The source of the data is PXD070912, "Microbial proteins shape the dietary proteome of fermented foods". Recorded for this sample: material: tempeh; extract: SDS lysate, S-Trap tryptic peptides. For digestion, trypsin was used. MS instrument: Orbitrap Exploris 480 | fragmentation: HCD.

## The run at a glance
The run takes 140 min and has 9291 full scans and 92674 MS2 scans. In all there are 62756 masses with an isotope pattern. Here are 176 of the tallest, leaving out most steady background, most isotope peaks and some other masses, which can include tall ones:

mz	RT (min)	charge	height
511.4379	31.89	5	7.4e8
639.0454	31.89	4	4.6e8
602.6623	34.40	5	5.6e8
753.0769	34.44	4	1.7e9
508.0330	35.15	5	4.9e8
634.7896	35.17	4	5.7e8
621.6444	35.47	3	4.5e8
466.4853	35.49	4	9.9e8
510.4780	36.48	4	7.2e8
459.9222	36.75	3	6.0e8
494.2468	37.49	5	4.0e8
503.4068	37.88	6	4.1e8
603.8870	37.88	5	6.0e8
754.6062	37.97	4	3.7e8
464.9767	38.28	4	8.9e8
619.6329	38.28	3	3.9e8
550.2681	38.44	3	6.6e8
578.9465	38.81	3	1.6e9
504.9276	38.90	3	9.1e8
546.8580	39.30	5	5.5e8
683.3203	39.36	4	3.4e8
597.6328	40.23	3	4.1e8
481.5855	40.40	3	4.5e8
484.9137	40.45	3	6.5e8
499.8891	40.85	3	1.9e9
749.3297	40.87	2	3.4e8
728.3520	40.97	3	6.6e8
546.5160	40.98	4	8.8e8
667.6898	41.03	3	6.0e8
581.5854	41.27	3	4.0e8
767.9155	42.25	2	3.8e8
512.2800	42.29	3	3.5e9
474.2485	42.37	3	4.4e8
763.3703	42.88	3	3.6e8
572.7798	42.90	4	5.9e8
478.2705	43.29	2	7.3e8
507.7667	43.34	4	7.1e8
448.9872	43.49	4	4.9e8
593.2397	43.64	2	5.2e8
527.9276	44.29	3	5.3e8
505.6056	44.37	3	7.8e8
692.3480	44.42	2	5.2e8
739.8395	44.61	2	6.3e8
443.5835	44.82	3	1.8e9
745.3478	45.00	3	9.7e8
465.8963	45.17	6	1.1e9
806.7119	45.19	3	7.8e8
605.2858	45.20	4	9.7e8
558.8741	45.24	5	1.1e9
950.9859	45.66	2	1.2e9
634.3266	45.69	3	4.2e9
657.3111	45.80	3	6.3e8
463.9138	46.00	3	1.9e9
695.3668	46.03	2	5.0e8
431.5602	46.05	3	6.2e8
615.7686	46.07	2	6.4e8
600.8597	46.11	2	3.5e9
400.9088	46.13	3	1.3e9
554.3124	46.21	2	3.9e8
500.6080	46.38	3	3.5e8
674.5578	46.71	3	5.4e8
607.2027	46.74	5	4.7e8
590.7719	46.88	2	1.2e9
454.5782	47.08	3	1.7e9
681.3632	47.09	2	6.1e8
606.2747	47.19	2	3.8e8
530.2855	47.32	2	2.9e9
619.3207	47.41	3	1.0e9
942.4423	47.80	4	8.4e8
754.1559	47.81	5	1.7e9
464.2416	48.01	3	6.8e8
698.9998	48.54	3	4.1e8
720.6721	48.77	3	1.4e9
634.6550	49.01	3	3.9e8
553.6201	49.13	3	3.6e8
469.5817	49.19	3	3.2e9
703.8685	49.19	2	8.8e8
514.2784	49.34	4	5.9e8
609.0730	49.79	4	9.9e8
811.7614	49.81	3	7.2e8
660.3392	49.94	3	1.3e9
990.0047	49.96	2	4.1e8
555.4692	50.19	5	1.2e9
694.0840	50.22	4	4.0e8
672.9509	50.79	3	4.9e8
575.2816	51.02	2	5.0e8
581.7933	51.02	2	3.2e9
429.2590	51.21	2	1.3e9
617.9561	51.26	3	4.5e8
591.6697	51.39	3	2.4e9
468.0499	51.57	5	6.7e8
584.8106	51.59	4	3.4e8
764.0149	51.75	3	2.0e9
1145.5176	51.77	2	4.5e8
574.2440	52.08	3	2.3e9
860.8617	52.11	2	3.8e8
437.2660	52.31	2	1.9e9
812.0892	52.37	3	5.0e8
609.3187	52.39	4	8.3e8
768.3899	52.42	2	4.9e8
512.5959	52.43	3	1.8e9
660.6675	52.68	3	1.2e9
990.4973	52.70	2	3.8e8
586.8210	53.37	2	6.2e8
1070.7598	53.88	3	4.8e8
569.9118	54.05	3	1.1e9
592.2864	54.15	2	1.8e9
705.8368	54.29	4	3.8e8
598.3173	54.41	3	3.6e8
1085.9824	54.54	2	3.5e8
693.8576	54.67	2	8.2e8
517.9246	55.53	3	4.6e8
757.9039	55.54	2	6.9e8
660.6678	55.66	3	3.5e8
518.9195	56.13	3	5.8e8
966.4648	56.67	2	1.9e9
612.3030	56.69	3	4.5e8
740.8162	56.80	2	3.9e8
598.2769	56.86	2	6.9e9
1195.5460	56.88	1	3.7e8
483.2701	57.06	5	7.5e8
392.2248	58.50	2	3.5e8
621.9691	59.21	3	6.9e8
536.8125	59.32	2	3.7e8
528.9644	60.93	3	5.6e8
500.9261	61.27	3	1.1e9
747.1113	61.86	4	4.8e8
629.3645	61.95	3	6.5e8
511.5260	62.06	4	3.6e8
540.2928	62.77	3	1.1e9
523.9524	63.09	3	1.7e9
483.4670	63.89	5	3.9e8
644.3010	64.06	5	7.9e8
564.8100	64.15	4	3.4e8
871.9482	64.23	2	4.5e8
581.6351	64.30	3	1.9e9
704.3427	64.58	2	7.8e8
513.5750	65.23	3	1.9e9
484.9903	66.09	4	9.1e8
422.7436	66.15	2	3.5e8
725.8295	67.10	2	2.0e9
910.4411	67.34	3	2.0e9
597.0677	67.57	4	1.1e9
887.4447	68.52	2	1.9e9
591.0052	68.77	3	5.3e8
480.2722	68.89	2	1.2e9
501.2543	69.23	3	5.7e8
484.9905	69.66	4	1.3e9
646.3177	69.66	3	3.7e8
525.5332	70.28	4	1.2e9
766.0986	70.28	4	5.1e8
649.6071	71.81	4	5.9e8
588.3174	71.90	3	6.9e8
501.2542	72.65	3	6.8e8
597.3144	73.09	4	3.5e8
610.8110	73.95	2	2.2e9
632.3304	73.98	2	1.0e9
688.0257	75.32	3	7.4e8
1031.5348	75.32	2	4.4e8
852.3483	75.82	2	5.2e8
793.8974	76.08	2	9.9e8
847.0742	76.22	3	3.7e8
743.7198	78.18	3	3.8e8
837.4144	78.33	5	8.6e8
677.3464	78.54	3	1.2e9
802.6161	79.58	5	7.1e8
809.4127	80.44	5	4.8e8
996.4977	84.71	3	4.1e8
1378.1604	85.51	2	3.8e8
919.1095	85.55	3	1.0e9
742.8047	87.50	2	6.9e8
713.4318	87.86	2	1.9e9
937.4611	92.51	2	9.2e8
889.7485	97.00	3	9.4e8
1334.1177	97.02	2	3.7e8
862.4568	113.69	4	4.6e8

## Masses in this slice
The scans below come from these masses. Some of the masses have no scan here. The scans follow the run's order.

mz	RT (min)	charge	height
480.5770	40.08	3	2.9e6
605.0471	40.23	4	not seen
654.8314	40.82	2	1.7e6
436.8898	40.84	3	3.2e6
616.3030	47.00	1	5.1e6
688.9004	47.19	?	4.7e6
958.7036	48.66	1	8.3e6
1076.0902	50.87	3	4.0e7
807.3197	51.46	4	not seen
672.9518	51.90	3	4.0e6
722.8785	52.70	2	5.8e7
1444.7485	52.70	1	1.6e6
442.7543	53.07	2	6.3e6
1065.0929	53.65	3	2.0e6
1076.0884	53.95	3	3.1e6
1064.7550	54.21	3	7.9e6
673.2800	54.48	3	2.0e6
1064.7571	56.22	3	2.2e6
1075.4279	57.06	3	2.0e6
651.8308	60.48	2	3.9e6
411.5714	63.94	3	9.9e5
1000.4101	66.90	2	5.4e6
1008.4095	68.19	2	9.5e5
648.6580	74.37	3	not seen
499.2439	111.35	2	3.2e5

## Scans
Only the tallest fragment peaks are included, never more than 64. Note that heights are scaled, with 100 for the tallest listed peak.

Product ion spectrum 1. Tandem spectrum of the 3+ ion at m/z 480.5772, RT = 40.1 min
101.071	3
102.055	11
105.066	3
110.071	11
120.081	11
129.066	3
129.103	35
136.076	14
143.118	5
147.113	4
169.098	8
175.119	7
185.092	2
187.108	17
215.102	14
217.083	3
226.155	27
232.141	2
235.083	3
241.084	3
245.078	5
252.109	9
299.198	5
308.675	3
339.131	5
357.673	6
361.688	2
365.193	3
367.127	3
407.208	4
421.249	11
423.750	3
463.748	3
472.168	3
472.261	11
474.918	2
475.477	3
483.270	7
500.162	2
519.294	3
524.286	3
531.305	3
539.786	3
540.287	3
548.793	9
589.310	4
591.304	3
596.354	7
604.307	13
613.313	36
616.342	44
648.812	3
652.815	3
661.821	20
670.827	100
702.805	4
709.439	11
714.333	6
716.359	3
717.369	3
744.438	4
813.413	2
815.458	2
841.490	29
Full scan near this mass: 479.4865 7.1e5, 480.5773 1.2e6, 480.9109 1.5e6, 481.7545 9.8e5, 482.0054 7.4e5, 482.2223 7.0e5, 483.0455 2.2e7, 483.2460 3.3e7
Shortlist:
#1 VDEN[Ammonia-loss]GTPKPSSLGR (confidence 0.70)
#2 none of these (confidence 0.30)
Labelled peaks:
670.827 → y13++
616.342 → y6
613.313 → y12++
841.490 → y8
226.155 → int(PK)
661.821 → y13-H2O++
187.108 → a2
215.102 → b2
604.307 → y12-H2O++
102.055 → immonium E
421.249 → y8++
548.793 → y11++
175.119 → y1
245.078 → int(DE)
744.438 → y7
308.675 → y6++
540.287 → y11-H2O++ M+1
519.294 → y5
539.786 → y11-H2O++
217.083 → int(DE-CO)
232.141 → y2
185.092 → int(PS)

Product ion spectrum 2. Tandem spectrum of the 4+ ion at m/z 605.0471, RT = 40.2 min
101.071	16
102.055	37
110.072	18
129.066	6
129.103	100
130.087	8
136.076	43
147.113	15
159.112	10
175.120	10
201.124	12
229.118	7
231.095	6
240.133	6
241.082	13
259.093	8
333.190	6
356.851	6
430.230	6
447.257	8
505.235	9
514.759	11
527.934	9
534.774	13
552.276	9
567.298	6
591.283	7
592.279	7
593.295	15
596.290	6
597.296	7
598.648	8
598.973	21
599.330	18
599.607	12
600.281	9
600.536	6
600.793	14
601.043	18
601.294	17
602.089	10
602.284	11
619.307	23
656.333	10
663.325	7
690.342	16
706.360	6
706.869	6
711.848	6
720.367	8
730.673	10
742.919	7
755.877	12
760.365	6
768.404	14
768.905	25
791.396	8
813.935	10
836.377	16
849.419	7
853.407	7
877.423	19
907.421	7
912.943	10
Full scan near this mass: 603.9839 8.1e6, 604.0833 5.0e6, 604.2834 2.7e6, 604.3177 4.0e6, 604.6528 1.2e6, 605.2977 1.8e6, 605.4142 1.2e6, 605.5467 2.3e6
Shortlist:
#1 KVSDYAGDAAQKSKDYAGDTAQK (confidence 0.99)
Labelled peaks:
129.103 → y1-H2O
136.076 → immonium Y
619.307 → y6
877.423 → y17++
601.043 → precursor-NH3++++ M+1
601.294 → y6-H2O
101.071 → immonium Q
836.377 → b8
690.342 → y7
593.295 → b5
147.113 → y1
600.793 → precursor-NH3++++
755.877 → y14++
602.284 → y6-NH3
656.333 → y12++
912.943 → y18++
730.673 → y21+++
527.934 → y15+++
447.257 → y4
791.396 → y15++
720.367 → y13++
130.087 → y1-NH3
592.279 → y11++
663.325 → y19+++
907.421 → b9
853.407 → y8
430.230 → b4
711.848 → y13-NH3++
600.536 → precursor-H2O++++

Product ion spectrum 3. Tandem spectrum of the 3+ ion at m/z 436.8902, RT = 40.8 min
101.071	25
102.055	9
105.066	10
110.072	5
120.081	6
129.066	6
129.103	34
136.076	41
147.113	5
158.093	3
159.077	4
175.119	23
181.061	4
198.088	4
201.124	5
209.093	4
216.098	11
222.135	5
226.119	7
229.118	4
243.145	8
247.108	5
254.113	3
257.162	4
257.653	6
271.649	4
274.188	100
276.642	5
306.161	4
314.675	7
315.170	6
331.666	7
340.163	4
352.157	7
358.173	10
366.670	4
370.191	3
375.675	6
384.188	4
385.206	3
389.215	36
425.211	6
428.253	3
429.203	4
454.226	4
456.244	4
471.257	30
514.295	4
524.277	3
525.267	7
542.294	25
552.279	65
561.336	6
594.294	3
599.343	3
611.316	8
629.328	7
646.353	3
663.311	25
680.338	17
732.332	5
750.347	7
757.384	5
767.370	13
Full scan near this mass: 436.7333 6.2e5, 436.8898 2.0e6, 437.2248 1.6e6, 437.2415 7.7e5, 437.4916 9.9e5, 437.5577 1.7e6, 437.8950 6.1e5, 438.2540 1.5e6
Shortlist:
#1 NKDLASQYDVR (confidence 0.99)
Labelled peaks:
274.188 → y2
552.279 → y4
136.076 → immonium Y
389.215 → y3
471.257 → b4
101.071 → immonium Q
542.294 → b5
663.311 → y5-NH3
175.119 → y1
680.338 → y5
767.370 → y6
216.098 → int(SQ)
358.173 → b3
243.145 → b2
611.316 → b6-H2O
750.347 → y6-NH3
331.666 → y5-H2O++
629.328 → b6
525.267 → b5-NH3
226.119 → b2-NH3
375.675 → y6-NH3++
315.170 → b6++
757.384 → b7
276.642 → y4++
201.124 → int(DL-CO)
384.188 → y6++
271.649 → b5++
257.162 → y2-NH3
514.295 → a5
340.163 → b3-H2O
198.088 → int(SQ-H2O)
306.161 → b6-H2O++
229.118 → int(DL)
159.077 → int(AS)
454.226 → b4-NH3
370.191 → b7-H2O++
158.093 → y1-NH3
428.253 → int(KDLA)

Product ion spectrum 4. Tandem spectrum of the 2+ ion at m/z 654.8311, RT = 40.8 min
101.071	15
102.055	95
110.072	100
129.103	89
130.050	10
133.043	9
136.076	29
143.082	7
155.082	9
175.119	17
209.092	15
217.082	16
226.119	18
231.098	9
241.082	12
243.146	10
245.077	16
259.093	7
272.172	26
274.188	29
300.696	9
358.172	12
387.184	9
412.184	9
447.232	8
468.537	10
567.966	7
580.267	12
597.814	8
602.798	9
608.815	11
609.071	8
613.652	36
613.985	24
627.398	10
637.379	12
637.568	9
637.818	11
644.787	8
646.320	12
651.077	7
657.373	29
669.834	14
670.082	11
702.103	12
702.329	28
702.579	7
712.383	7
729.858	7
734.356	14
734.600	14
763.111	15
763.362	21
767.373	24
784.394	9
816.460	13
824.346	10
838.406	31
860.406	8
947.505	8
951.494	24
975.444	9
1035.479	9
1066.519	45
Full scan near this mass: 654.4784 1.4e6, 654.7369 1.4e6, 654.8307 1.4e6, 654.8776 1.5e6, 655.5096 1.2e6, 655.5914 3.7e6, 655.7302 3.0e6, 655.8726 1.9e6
Same neutral mass as scan 3, at another charge and at about the same time. Shared peaks include that scan's b2, b3, y1, y2 and y6.
Shortlist:
#1 NKDLASQYDVR (confidence 0.99)
Labelled peaks:
1066.519 → y9
838.406 → y7
274.188 → y2
136.076 → immonium Y
767.373 → y6
951.494 → y8
226.119 → b2-NH3
175.119 → y1
101.071 → immonium Q
358.172 → b3
646.320 → precursor-NH3++
243.146 → b2
1035.479 → b9
597.814 → y10++

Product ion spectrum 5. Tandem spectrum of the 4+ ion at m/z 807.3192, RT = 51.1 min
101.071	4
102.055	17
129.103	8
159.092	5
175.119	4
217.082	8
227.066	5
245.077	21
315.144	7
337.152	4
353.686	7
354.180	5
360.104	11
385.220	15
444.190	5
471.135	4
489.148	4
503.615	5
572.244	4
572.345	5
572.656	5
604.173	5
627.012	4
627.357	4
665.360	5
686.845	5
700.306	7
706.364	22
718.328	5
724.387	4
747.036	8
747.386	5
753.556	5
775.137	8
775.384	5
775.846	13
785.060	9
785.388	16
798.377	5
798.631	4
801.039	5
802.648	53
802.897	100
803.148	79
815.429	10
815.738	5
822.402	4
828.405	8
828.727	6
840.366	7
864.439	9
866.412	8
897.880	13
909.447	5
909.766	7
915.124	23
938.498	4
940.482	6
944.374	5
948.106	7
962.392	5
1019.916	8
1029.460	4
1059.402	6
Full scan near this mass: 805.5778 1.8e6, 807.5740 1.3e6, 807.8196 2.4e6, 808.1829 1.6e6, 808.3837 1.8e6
Shortlist:
#1 WQEQQDEDEDEDEDDEDEQIPSHP[Oxidation]PR (confidence 0.35)
#2 WQEQQDEDEDEDEDDEDEQIPSHPP[Oxidation]R (confidence 0.35)
#3 none of these (confidence 0.30)
These differ only in where the modification sits.
Labelled peaks for the first candidate:
706.364 → y6
102.055 → immonium E
385.220 → y3
897.880 → y15++
775.846 → y13++
360.104 → int(DED)
1019.916 → y17++
700.306 → b5
353.686 → y6++
315.144 → b2
840.366 → y14++
1059.402 → b8
444.190 → b3
718.328 → y12++
159.092 → immonium W
944.374 → b7
962.392 → y16++
572.244 → b4
175.119 → y1
101.071 → immonium Q
489.148 → int(DEDE)

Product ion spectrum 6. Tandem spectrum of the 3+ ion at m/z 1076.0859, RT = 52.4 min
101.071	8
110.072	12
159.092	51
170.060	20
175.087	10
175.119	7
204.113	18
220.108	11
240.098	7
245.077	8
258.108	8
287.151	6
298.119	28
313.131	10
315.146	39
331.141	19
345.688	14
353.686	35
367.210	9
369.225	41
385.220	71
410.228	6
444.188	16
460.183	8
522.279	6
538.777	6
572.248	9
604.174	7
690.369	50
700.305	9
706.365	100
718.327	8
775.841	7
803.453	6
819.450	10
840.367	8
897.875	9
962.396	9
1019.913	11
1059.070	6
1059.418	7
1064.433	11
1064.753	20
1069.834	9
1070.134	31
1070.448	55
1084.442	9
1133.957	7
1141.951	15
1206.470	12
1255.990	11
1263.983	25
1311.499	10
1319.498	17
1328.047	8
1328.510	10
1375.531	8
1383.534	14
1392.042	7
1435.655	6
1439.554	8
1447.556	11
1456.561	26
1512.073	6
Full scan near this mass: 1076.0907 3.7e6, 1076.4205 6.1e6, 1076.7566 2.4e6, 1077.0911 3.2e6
Shortlist:
#1 WQEQQDEDEDEDEDDEDEQIPSHPP[Oxidation]R (confidence 0.35)
#2 WQEQQDEDEDEDEDDEDEQIPSHP[Oxidation]PR (confidence 0.35)
#3 WQEQQDEDEDEDEDDEDEQIPSH[Oxidation]PPR (confidence 0.05)
#4 none of these (confidence 0.25)
These differ only in where the modification sits.
Labelled peaks for the first candidate:
706.365 → y6
385.220 → y3
159.092 → immonium W
315.146 → b2
353.686 → y6++
298.119 → b2-NH3
1456.561 → y24++
1263.983 → y21++
1319.498 → y22-NH3++
444.188 → b3
1141.951 → y19++
1383.534 → y23-NH3++
1206.470 → y20++
110.072 → immonium H
1447.556 → y24-H2O++
1019.913 → y17++
819.450 → y7
700.305 → b5
367.210 → y3-H2O
572.248 → b4
1084.442 → y18++
897.875 → y15++
962.396 → y16++
840.367 → y14++
258.108 → int(QE)
718.327 → y12++
245.077 → int(DE)
101.071 → immonium Q
775.841 → y13++
175.119 → y1
240.098 → int(QE-H2O)
1392.042 → y23++
522.279 → y4
410.228 → y7++
1435.655 → y12
287.151 → a2
538.777 → y9++
1512.073 → y25-NH3++

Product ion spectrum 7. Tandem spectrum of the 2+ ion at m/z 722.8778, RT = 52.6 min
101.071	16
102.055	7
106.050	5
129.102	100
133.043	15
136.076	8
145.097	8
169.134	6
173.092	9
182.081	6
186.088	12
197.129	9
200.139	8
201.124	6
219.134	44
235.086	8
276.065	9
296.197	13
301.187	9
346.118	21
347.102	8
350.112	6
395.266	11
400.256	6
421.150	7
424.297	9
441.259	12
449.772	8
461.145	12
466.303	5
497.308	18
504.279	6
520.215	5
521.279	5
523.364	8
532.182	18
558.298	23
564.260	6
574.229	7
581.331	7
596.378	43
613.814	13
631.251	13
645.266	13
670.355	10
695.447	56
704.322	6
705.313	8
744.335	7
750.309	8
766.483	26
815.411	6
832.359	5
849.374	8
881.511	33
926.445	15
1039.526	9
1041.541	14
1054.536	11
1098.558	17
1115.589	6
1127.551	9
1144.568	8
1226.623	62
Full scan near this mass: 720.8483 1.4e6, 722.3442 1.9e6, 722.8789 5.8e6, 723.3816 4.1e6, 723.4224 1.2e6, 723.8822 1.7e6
Shortlist:
#1 TAKPVVVADC[Carbamidomethyl]GQLS (confidence 0.99)
Labelled peaks:
1226.623 → b12
695.447 → b7
219.134 → y2
596.378 → b6
881.511 → b9
766.483 → b8
346.118 → int(C[Carbamidomethyl]GQ)
497.308 → b5
1098.558 → b11
101.071 → immonium Q
133.043 → immonium C(cam)
1041.541 → b10
296.197 → int(PVV)
613.814 → b12++
461.145 → int(DC[Carbamidomethyl]GQ)
186.088 → int(GQ)
441.259 → b9++
395.266 → int(PVVV)
670.355 → b13++
301.187 → b3
173.092 → b2
1127.551 → y11-NH3
197.129 → int(PV)
276.065 → int(DC[Carbamidomethyl])
145.097 → a2
750.309 → y7
1144.568 → y11
200.139 → int(AK)
347.102 → int(ADC[Carbamidomethyl])
849.374 → y8
581.331 → int(PVVVAD)
169.134 → int(PV-CO)
201.124 → y2-H2O
521.279 → b10++
466.303 → int(PVVVA)
832.359 → y8-NH3
106.050 → y1

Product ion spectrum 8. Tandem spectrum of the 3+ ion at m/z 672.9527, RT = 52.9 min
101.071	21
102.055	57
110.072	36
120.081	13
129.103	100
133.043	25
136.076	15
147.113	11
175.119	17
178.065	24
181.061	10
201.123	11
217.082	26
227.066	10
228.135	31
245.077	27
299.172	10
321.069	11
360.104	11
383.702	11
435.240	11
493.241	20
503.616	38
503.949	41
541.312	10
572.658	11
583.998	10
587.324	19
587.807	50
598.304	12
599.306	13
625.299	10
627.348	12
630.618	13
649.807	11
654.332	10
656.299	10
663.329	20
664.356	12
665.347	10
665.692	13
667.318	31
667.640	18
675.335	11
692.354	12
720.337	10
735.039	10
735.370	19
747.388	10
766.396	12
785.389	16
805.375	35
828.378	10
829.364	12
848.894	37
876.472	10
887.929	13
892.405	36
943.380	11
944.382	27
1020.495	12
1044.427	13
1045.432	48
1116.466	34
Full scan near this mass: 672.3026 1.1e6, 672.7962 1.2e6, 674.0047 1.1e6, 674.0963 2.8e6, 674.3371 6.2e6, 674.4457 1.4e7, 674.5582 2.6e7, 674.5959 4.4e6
Shortlist:
#1 C[Carbamidomethyl]C[Carbamidomethyl]SEMSELKSPIC[Carbamidomethyl]QC[Carbamidomethyl]K (confidence 0.90)
Labelled peaks:
129.103 → y1-H2O
102.055 → immonium E
848.894 → y14++
892.405 → y7
805.375 → y6
133.043 → a1
101.071 → immonium Q
1020.495 → y8
321.069 → b2
147.113 → y1
675.335 → y11++

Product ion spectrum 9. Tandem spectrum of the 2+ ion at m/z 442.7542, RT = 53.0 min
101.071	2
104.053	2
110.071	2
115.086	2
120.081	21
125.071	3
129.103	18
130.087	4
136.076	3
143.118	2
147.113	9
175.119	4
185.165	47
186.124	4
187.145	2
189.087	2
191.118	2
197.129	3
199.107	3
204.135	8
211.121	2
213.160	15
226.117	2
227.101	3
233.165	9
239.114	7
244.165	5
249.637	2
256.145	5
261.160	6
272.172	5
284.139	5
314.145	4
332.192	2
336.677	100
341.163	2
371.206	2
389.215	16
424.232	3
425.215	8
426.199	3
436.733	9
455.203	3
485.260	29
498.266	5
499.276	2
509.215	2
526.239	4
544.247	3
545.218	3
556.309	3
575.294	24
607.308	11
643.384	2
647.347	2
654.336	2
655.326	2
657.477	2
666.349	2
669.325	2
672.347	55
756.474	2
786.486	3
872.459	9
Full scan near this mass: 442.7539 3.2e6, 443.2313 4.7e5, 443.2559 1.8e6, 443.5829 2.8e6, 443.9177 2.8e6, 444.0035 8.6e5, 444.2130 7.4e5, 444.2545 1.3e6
Shortlist:
#1 LVPWGNAK (confidence 0.98)
Labelled peaks:
336.677 → y6++
672.347 → y6
185.165 → a2
575.294 → y5
129.103 → y1-H2O
389.215 → y4
213.160 → b2
147.113 → y1
284.139 → int(PW)
256.145 → int(PW-CO)
130.087 → y1-NH3
526.239 → int(PWGNA)
455.203 → int(PWGN)
197.129 → int(VP)
371.206 → y4-H2O
655.326 → y6-NH3
332.192 → y3
341.163 → int(PWG)

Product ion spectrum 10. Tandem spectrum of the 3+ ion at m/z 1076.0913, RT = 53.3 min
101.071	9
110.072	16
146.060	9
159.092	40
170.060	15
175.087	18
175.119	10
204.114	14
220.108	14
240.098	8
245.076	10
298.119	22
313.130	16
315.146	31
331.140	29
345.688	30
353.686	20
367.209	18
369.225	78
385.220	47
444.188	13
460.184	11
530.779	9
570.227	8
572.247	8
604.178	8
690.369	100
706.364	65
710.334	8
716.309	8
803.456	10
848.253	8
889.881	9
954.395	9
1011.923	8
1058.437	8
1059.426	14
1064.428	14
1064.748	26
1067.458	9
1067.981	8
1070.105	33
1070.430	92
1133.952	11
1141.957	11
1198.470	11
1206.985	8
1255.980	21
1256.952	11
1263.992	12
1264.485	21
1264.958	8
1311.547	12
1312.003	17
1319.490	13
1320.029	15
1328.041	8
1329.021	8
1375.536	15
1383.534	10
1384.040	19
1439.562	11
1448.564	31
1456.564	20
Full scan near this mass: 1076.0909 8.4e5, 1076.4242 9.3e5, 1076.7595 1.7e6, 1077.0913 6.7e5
Shortlist: not identified

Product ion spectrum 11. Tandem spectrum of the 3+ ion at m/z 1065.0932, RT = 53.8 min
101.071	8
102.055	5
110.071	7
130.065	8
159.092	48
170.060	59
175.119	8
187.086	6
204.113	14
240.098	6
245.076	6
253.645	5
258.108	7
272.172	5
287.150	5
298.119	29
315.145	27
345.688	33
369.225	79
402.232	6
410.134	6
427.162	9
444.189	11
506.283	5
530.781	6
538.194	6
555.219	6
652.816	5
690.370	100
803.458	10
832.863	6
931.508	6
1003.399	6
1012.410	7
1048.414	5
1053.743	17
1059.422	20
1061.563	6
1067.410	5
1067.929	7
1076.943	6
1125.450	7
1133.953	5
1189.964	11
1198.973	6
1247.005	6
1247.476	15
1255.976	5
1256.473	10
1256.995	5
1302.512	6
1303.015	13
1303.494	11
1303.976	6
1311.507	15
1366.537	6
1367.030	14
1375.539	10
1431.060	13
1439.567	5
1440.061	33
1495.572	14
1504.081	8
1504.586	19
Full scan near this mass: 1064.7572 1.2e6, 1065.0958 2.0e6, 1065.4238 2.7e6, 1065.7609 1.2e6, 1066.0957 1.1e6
Shortlist: no reliable match

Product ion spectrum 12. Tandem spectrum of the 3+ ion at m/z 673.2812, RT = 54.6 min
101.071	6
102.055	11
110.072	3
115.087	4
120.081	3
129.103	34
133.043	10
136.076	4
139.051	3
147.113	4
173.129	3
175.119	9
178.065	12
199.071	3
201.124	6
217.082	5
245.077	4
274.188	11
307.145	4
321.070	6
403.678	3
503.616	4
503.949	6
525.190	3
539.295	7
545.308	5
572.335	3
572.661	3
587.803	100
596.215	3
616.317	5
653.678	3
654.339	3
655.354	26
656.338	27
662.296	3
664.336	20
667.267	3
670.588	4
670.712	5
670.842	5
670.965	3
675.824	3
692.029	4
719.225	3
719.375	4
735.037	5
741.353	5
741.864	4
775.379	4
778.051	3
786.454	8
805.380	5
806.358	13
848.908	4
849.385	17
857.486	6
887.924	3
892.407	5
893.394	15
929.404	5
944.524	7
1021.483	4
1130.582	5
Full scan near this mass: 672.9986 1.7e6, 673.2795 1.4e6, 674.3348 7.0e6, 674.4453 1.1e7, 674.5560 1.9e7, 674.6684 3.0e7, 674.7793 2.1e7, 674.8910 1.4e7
Compared with scan 8, this peptide measures about 0.99 Da heavier. The peaks in common include that scan's b2 and y1. Shifted by that mass, divided by the ion's charge: that scan's y6 to 806.358, y7 to 893.394, y8 to 1021.483, y11++ to 675.824, y14++ to 849.385.
Shortlist:
#1 C[Carbamidomethyl]C[Carbamidomethyl]SEMSELKSPIC[Carbamidomethyl]Q[Deamidated]C[Carbamidomethyl]K (confidence 0.98)
Labelled peaks:
129.103 → y1-H2O
849.385 → y14++
893.394 → y7
806.358 → y6
102.055 → immonium E
133.043 → a1
321.070 → b2
741.353 → y12++
929.404 → y15++
1021.483 → y8
147.113 → y1
307.145 → y2
675.824 → y11++
596.215 → y4
667.267 → precursor-H2O+++
403.678 → y6++

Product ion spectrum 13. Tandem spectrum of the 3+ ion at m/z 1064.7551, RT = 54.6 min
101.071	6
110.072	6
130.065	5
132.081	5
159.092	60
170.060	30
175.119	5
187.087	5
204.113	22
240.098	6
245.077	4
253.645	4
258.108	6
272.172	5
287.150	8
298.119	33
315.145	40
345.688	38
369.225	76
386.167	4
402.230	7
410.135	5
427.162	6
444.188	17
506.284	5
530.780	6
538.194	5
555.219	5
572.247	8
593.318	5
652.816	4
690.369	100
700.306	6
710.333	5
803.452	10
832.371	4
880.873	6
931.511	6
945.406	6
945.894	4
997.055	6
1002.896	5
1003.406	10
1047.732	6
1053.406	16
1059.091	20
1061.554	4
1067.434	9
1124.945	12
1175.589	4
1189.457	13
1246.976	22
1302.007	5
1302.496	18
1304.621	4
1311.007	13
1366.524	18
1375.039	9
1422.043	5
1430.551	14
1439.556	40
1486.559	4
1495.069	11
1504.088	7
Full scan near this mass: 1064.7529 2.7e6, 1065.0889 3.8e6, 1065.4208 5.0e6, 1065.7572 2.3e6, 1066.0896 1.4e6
Shortlist:
#1 WQEQQDEDEDED[Dehydrated]EDDEDEQIPSHPPR (confidence 0.50)
#2 WQEQQDEDEDEDED[Dehydrated]DEDEQIPSHPPR (confidence 0.15)
#3 WQEQQDEDEDEDE[Dehydrated]DDEDEQIPSHPPR (confidence 0.15)
#4 none of these (confidence 0.20)
These differ only in where the modification sits.
Labelled peaks for the first candidate:
690.369 → y6
369.225 → y3
159.092 → immonium W
1439.556 → y24++
315.145 → b2
345.688 → y6++
298.119 → b2-NH3
1246.976 → y21++
1302.496 → y22-NH3++
1366.524 → y23-NH3++
444.188 → b3
1430.551 → y24-H2O++
1189.457 → y20++
1311.007 → y22++
1124.945 → y19++
1495.069 → y25-NH3++
803.452 → y7
1067.434 → y18++
1375.039 → y23++
572.247 → b4
287.150 → a2
402.230 → y7++
931.511 → y8
530.780 → y9++
258.108 → int(QE)
700.306 → b5
427.162 → b3-NH3
101.071 → immonium Q
110.072 → immonium H
240.098 → int(QE-H2O)
880.873 → y15++
175.119 → y1
710.333 → y12++
506.284 → y4
272.172 → y2
593.318 → y5
555.219 → b4-NH3
1302.007 → y22-H2O++
652.816 → y11++
245.077 → int(DE)
253.645 → y4++
386.167 → int(QEQ)
832.371 → y14++
1175.589 → y10
1304.621 → y11

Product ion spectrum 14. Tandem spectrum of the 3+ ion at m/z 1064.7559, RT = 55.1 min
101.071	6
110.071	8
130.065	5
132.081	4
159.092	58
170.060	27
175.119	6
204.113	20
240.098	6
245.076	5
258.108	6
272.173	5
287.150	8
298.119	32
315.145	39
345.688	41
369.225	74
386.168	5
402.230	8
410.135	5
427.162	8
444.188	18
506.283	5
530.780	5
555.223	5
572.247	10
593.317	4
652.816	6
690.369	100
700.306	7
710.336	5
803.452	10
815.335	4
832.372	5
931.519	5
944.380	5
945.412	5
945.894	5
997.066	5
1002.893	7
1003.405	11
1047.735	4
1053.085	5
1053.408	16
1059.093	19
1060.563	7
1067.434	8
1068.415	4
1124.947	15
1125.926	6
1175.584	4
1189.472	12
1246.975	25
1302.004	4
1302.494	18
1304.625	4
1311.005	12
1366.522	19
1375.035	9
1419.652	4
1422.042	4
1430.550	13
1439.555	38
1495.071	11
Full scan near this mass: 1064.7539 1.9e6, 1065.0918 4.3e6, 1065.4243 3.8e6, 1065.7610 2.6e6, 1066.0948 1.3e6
Shortlist:
#1 WQEQQDEDED[Dehydrated]EDEDDEDEQIPSHPPR (confidence 0.25)
#2 WQEQQDEDEDED[Dehydrated]EDDEDEQIPSHPPR (confidence 0.25)
#3 WQEQQDEDEDE[Dehydrated]DEDDEDEQIPSHPPR (confidence 0.20)
#4 WQEQQDEDEDEDED[Dehydrated]DEDEQIPSHPPR (confidence 0.05)
#5 none of these (confidence 0.25)
These differ only in where the modification sits.
Labelled peaks for the first candidate:
690.369 → y6
369.225 → y3
159.092 → immonium W
345.688 → y6++
315.145 → b2
1439.555 → y24++
298.119 → b2-NH3
1246.975 → y21++
1366.522 → y23-NH3++
1302.494 → y22-NH3++
444.188 → b3
1124.947 → y19++
1430.550 → y24-H2O++
1189.472 → y20++
1311.005 → y22++
1495.071 → y25-NH3++
803.452 → y7
572.247 → b4
1375.035 → y23++
1067.434 → y18++
427.162 → b3-NH3
287.150 → a2
402.230 → y7++
110.071 → immonium H
1060.563 → y9
700.306 → b5
101.071 → immonium Q
258.108 → int(QE)
175.119 → y1
240.098 → int(QE-H2O)
652.816 → y11++
555.223 → b4-NH3
506.283 → y4
931.519 → y8
272.173 → y2
945.894 → y16-NH3++
530.780 → y9++
386.168 → int(QEQ)
710.336 → y12++
944.380 → b7
245.076 → int(DE)
832.372 → y14++
815.335 → b6
593.317 → y5
1302.004 → y22-H2O++
1304.625 → y11
1419.652 → y12
1175.584 → y10

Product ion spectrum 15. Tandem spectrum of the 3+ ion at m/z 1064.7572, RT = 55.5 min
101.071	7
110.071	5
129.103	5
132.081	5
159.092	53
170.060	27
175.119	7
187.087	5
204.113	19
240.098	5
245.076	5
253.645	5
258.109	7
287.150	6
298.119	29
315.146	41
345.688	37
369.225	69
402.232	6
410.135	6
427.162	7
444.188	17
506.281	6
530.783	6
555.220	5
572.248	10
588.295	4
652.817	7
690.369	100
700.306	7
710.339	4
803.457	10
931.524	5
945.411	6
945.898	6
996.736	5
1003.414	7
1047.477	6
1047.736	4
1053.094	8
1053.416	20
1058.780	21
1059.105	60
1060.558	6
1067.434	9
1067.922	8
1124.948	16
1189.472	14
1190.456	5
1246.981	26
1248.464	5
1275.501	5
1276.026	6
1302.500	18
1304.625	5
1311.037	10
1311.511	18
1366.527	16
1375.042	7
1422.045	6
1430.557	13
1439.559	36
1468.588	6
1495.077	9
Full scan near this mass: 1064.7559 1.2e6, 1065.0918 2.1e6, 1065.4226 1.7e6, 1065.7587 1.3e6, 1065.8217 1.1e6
Shortlist:
#1 WQEQQDEDEDED[Dehydrated]EDDEDEQIPSHPPR (confidence 0.20)
#2 WQEQQDEDEDEDED[Dehydrated]DEDEQIPSHPPR (confidence 0.15)
#3 WQEQQDEDEDE[Dehydrated]DEDDEDEQIPSHPPR (confidence 0.15)
#4 WQEQQDEDEDEDE[Dehydrated]DDEDEQIPSHPPR (confidence 0.15)
#5 none of these (confidence 0.35)
These differ only in where the modification sits.
Labelled peaks for the first candidate:
690.369 → y6
369.225 → y3
159.092 → immonium W
315.146 → b2
345.688 → y6++
1439.559 → y24++
298.119 → b2-NH3
1246.981 → y21++
1302.500 → y22-NH3++
444.188 → b3
1366.527 → y23-NH3++
1124.948 → y19++
1189.472 → y20++
1430.557 → y24-H2O++
803.457 → y7
572.248 → b4
1067.434 → y18++
1495.077 → y25-NH3++
652.817 → y11++
1375.042 → y23++
258.109 → int(QE)
700.306 → b5
175.119 → y1
427.162 → b3-NH3
101.071 → immonium Q
402.232 → y7++
287.150 → a2
1060.558 → y9
530.783 → y9++
506.281 → y4
240.098 → int(QE-H2O)
110.071 → immonium H
1304.625 → y11
931.524 → y8
245.076 → int(DE)
555.220 → b4-NH3
253.645 → y4++
588.295 → y10++
710.339 → y12++

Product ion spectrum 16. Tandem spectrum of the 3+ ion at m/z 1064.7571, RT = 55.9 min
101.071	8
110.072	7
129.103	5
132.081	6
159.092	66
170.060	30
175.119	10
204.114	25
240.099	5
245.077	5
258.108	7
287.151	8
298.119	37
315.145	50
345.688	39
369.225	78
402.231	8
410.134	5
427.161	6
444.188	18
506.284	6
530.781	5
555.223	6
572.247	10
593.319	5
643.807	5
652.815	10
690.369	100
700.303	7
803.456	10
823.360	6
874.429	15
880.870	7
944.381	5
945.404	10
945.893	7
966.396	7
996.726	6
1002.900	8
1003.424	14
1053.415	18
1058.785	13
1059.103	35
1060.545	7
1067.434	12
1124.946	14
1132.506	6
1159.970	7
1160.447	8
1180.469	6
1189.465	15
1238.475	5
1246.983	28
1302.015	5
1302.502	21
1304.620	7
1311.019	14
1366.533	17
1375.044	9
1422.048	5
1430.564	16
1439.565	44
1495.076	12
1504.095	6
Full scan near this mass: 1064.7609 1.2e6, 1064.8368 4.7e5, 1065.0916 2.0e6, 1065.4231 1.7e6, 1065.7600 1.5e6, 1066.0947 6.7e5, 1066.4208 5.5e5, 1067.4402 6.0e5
Shortlist:
#1 WQEQQDEDEDEDEDD[Dehydrated]EDEQIPSHPPR (confidence 0.30)
#2 WQEQQDEDEDEDED[Dehydrated]DEDEQIPSHPPR (confidence 0.30)
#3 WQEQQDEDEDEDE[Dehydrated]DDEDEQIPSHPPR (confidence 0.25)
#4 none of these (confidence 0.15)
These differ only in where the modification sits.
Labelled peaks for the first candidate:
690.369 → y6
369.225 → y3
159.092 → immonium W
315.145 → b2
1439.565 → y24++
345.688 → y6++
298.119 → b2-NH3
1246.983 → y21++
1302.502 → y22-NH3++
444.188 → b3
1366.533 → y23-NH3++
1430.564 → y24-H2O++
1189.465 → y20++
1124.946 → y19++
1311.019 → y22++
1495.076 → y25-NH3++
1067.434 → y18++
803.456 → y7
572.247 → b4
652.815 → y11++
175.119 → y1
945.404 → y16++
1375.044 → y23++
402.231 → y7++
101.071 → immonium Q
1002.900 → y17++
287.151 → a2
1304.620 → y11
110.072 → immonium H
700.303 → b5
880.870 → y15++
258.108 → int(QE)
1060.545 → y9
427.161 → b3-NH3
506.284 → y4
823.360 → y14++
1180.469 → y20-H2O++
555.223 → b4-NH3
1238.475 → y21-NH3++
1302.015 → y22-H2O++
643.807 → y11-H2O++
530.781 → y9++
240.099 → int(QE-H2O)
245.077 → int(DE)
944.381 → b7
593.319 → y5

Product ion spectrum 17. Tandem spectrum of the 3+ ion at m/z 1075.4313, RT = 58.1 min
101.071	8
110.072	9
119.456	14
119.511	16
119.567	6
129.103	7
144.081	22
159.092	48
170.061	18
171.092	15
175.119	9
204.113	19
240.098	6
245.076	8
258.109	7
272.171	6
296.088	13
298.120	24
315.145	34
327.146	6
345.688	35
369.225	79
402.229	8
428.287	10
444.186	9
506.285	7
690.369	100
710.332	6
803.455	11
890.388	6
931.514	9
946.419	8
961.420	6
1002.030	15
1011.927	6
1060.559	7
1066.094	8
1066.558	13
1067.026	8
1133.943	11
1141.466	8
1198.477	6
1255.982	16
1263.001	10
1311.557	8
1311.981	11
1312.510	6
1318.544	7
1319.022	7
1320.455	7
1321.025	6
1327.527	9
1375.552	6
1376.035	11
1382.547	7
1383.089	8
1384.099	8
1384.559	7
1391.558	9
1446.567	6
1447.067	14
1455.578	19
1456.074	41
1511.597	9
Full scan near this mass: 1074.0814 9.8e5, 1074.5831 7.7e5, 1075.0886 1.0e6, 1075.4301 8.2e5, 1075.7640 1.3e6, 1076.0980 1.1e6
Shortlist: no confident match

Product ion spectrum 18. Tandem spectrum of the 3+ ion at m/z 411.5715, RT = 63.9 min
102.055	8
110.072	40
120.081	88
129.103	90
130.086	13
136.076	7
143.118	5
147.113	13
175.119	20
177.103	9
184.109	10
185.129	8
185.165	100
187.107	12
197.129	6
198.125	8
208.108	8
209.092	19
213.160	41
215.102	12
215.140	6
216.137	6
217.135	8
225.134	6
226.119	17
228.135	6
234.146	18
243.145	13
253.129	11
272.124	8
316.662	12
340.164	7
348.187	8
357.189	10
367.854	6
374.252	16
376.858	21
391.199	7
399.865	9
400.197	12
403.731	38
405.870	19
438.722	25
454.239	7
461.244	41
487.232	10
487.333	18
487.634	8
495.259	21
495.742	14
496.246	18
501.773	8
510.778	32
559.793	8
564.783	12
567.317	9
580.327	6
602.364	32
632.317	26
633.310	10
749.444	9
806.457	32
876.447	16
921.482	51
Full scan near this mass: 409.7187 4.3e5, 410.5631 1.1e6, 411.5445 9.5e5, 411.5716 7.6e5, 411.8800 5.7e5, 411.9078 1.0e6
Shortlist:
#1 VLVDGFDIAKR (confidence 0.99)
Labelled peaks:
185.165 → a2
120.081 → immonium F
921.482 → y8
461.244 → y8++
213.160 → b2
403.731 → y7++
806.457 → y7
510.778 → y9++
602.364 → y5
175.119 → y1
487.333 → y4
374.252 → y3
187.107 → int(VD-CO)
215.102 → int(VD)
567.317 → y10++
272.124 → int(VDG)
185.129 → int(IA)
501.773 → y9-H2O++
Probable second peptide in the scan: NKNPFHFNSK/3 at m/z 411.54, with y1 147.113, y2 234.146, b2 243.145, y3 348.187, b3 357.189, b4 454.239, y4 495.259, y5 632.317

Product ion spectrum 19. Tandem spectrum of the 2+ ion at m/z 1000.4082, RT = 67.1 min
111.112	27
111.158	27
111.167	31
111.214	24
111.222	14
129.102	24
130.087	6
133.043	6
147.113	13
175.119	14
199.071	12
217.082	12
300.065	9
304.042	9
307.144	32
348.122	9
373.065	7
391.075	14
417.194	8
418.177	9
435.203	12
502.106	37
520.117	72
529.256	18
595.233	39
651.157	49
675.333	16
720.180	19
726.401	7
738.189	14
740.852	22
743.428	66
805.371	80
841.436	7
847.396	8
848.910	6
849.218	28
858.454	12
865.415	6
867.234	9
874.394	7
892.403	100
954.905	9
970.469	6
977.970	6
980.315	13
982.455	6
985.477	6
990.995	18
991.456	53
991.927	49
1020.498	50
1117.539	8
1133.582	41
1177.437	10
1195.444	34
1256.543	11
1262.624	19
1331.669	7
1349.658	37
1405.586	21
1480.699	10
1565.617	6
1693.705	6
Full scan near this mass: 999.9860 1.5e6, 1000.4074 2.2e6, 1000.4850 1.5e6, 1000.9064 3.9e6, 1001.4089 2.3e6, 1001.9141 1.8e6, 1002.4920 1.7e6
Compared with scan 8, the neutral mass is about 17.03 Da lighter. The peaks in common include that scan's y1, y6, y7, y8 and y11++. Moved by the same mass: that scan's b2 to 304.042.
Shortlist:
#1 C[Pyro-carbamidomethyl]C[Carbamidomethyl]SEMSELKSPIC[Carbamidomethyl]QC[Carbamidomethyl]K (confidence 0.90)
Labelled peaks:
892.403 → y7
805.371 → y6
520.117 → b4
1020.498 → y8
651.157 → b5
1133.582 → y9
595.233 → y4
502.106 → b4-H2O
1349.658 → y11
1195.444 → b10
307.144 → y2
849.218 → b7-H2O
129.102 → y1-H2O
740.852 → y12++
1405.586 → b12
720.180 → b6-H2O
1262.624 → y10
675.333 → y11++
738.189 → b6
391.075 → b3
980.315 → b8
147.113 → y1
435.203 → y3
199.071 → int(SE-H2O)
217.082 → int(SE)
1480.699 → y12
1177.437 → b10-H2O
304.042 → b2
418.177 → y3-NH3
867.234 → b7
348.122 → int(SEM)
417.194 → y3-H2O
373.065 → b3-H2O
874.394 → y7-H2O
133.043 → immonium C(cam)
1565.617 → b13
130.087 → y1-NH3

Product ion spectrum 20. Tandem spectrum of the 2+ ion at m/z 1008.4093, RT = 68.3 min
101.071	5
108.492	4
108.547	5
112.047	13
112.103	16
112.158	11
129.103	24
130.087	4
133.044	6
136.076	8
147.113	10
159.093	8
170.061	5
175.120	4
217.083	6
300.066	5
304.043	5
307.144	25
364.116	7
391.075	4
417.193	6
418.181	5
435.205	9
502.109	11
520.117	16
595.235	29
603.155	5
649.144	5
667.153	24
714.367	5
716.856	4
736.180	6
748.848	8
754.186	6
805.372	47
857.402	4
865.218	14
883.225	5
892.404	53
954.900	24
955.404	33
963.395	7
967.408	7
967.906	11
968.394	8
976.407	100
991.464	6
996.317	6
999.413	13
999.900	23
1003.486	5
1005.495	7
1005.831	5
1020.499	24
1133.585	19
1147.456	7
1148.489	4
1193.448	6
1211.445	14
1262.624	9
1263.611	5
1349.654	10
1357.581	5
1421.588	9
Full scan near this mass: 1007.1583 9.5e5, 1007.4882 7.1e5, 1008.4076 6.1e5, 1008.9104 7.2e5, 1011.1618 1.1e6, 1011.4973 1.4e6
Relative to scan 19, this peptide measures about 16.00 Da heavier. Recurring here: scan 19's y3, y4, y6, y7, y8, y9, y10 and y11. Shifted by that mass: that scan's b5 to 667.153, b6 to 754.186, b7 to 883.225, b8 to 996.317, b10 to 1211.445.
Shortlist:
#1 C[Pyro-carbamidomethyl]C[Carbamidomethyl]SEM[Oxidation]SELKSPIC[Carbamidomethyl]QC[Carbamidomethyl]K (confidence 0.90)
Labelled peaks:
976.407 → precursor-CH4SO++
892.404 → y7
805.372 → y6
595.235 → y4
307.144 → y2
129.103 → y1-H2O
1020.499 → y8
667.153 → b5
999.900 → precursor-NH3++
1133.585 → y9
520.117 → b4
865.218 → b7-H2O
1211.445 → b10
502.109 → b4-H2O
147.113 → y1
1349.654 → y11
1262.624 → y10
1421.588 → b12
435.205 → y3
748.848 → y12++
364.116 → int(SEM[Oxidation])
417.193 → y3-H2O
736.180 → b6-H2O
217.083 → int(SE)
754.186 → b6
133.044 → immonium C(cam)
996.317 → b8
883.225 → b7
603.155 → b5-CH4SO
101.071 → immonium Q
304.043 → b2
1357.581 → b12-CH4SO
418.181 → y3-NH3
649.144 → b5-H2O
391.075 → b3
130.087 → y1-NH3
716.856 → y12-CH4SO++

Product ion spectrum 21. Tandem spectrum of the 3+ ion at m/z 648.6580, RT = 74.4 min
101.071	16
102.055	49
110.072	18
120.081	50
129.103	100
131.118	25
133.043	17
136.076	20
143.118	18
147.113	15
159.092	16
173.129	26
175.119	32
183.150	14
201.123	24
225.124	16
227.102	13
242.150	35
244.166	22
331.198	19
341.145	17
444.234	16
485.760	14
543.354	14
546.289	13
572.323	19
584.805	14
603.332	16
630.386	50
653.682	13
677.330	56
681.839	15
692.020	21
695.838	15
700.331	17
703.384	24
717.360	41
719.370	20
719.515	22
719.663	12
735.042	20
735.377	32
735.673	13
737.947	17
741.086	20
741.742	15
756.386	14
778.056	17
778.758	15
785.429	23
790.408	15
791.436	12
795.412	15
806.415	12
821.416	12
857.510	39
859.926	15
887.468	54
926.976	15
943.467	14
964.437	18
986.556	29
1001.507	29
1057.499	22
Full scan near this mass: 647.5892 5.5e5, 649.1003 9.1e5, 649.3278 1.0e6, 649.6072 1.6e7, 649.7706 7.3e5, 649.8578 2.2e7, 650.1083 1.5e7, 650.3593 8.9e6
Shortlist:
#1 KTMEINPENPIMEELR (confidence 0.90)
Labelled peaks:
677.330 → y5
887.468 → y7
102.055 → immonium E
717.360 → b6
175.119 → y1
1001.507 → y8
1057.499 → b9
700.331 → b6-NH3
341.145 → int(NPE)
444.234 → y7++
790.408 → y6
943.467 → b8
546.289 → y4
Probable second peptide in the scan: LQSPDDERKQIVTVEGGLSVISPK/4 at m/z 649.61, with y1 147.113, b2 242.150, y2 244.166, y3 331.198, y5 543.354, y6 630.386, y9 857.510, y10 986.556

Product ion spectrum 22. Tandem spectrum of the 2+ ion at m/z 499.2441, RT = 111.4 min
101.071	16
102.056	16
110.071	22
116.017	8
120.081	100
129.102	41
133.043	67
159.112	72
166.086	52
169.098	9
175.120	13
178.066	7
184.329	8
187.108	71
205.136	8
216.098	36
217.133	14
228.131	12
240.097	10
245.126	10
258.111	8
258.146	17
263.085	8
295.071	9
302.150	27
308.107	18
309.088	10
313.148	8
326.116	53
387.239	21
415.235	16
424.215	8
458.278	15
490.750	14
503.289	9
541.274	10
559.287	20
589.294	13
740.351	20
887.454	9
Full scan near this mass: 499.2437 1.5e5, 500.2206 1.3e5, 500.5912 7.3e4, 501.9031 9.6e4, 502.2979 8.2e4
Shortlist:
#1 SVAPFGLC[Carbamidomethyl]F (confidence 0.99)
Labelled peaks:
120.081 → immonium F
159.112 → a2
187.108 → b2
133.043 → immonium C(cam)
326.116 → y2
166.086 → y1
302.150 → int(PFG)
559.287 → b6
308.107 → y2-H2O
258.146 → b3
415.235 → int(VAPF)
217.133 → int(PF-CO)
541.274 → b6-H2O
245.126 → int(PF)
169.098 → b2-H2O

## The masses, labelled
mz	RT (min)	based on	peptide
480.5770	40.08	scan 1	VDEN[Ammonia-loss]GTPKPSSLGR (uncertain)
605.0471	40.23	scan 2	KVSDYAGDAAQKSKDYAGDTAQK
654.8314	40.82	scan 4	NKDLASQYDVR
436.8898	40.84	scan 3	NKDLASQYDVR
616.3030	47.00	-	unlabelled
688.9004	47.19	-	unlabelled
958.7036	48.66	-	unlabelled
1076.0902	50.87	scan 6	WQEQQDEDEDEDEDDEDEQIPSHPP[Oxidation]R (only a guess)
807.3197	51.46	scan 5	WQEQQDEDEDEDEDDEDEQIPSHP[Oxidation]PR (only a guess)
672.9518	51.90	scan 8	C[Carbamidomethyl]C[Carbamidomethyl]SEMSELKSPIC[Carbamidomethyl]QC[Carbamidomethyl]K
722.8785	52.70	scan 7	TAKPVVVADC[Carbamidomethyl]GQLS
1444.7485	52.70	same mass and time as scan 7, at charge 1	TAKPVVVADC[Carbamidomethyl]GQLS
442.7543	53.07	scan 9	LVPWGNAK
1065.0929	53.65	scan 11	unlabelled
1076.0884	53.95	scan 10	unlabelled
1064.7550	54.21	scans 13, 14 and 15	WQEQQDEDEDED[Dehydrated]EDDEDEQIPSHPPR (uncertain)
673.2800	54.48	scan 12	C[Carbamidomethyl]C[Carbamidomethyl]SEMSELKSPIC[Carbamidomethyl]Q[Deamidated]C[Carbamidomethyl]K
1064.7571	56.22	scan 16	WQEQQDEDEDEDEDD[Dehydrated]EDEQIPSHPPR (only a guess)
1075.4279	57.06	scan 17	unlabelled
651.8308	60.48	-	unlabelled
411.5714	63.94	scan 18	VLVDGFDIAKR
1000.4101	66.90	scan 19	C[Pyro-carbamidomethyl]C[Carbamidomethyl]SEMSELKSPIC[Carbamidomethyl]QC[Carbamidomethyl]K
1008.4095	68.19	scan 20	C[Pyro-carbamidomethyl]C[Carbamidomethyl]SEM[Oxidation]SELKSPIC[Carbamidomethyl]QC[Carbamidomethyl]K
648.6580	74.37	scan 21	KTMEINPENPIMEELR
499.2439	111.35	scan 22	SVAPFGLC[Carbamidomethyl]F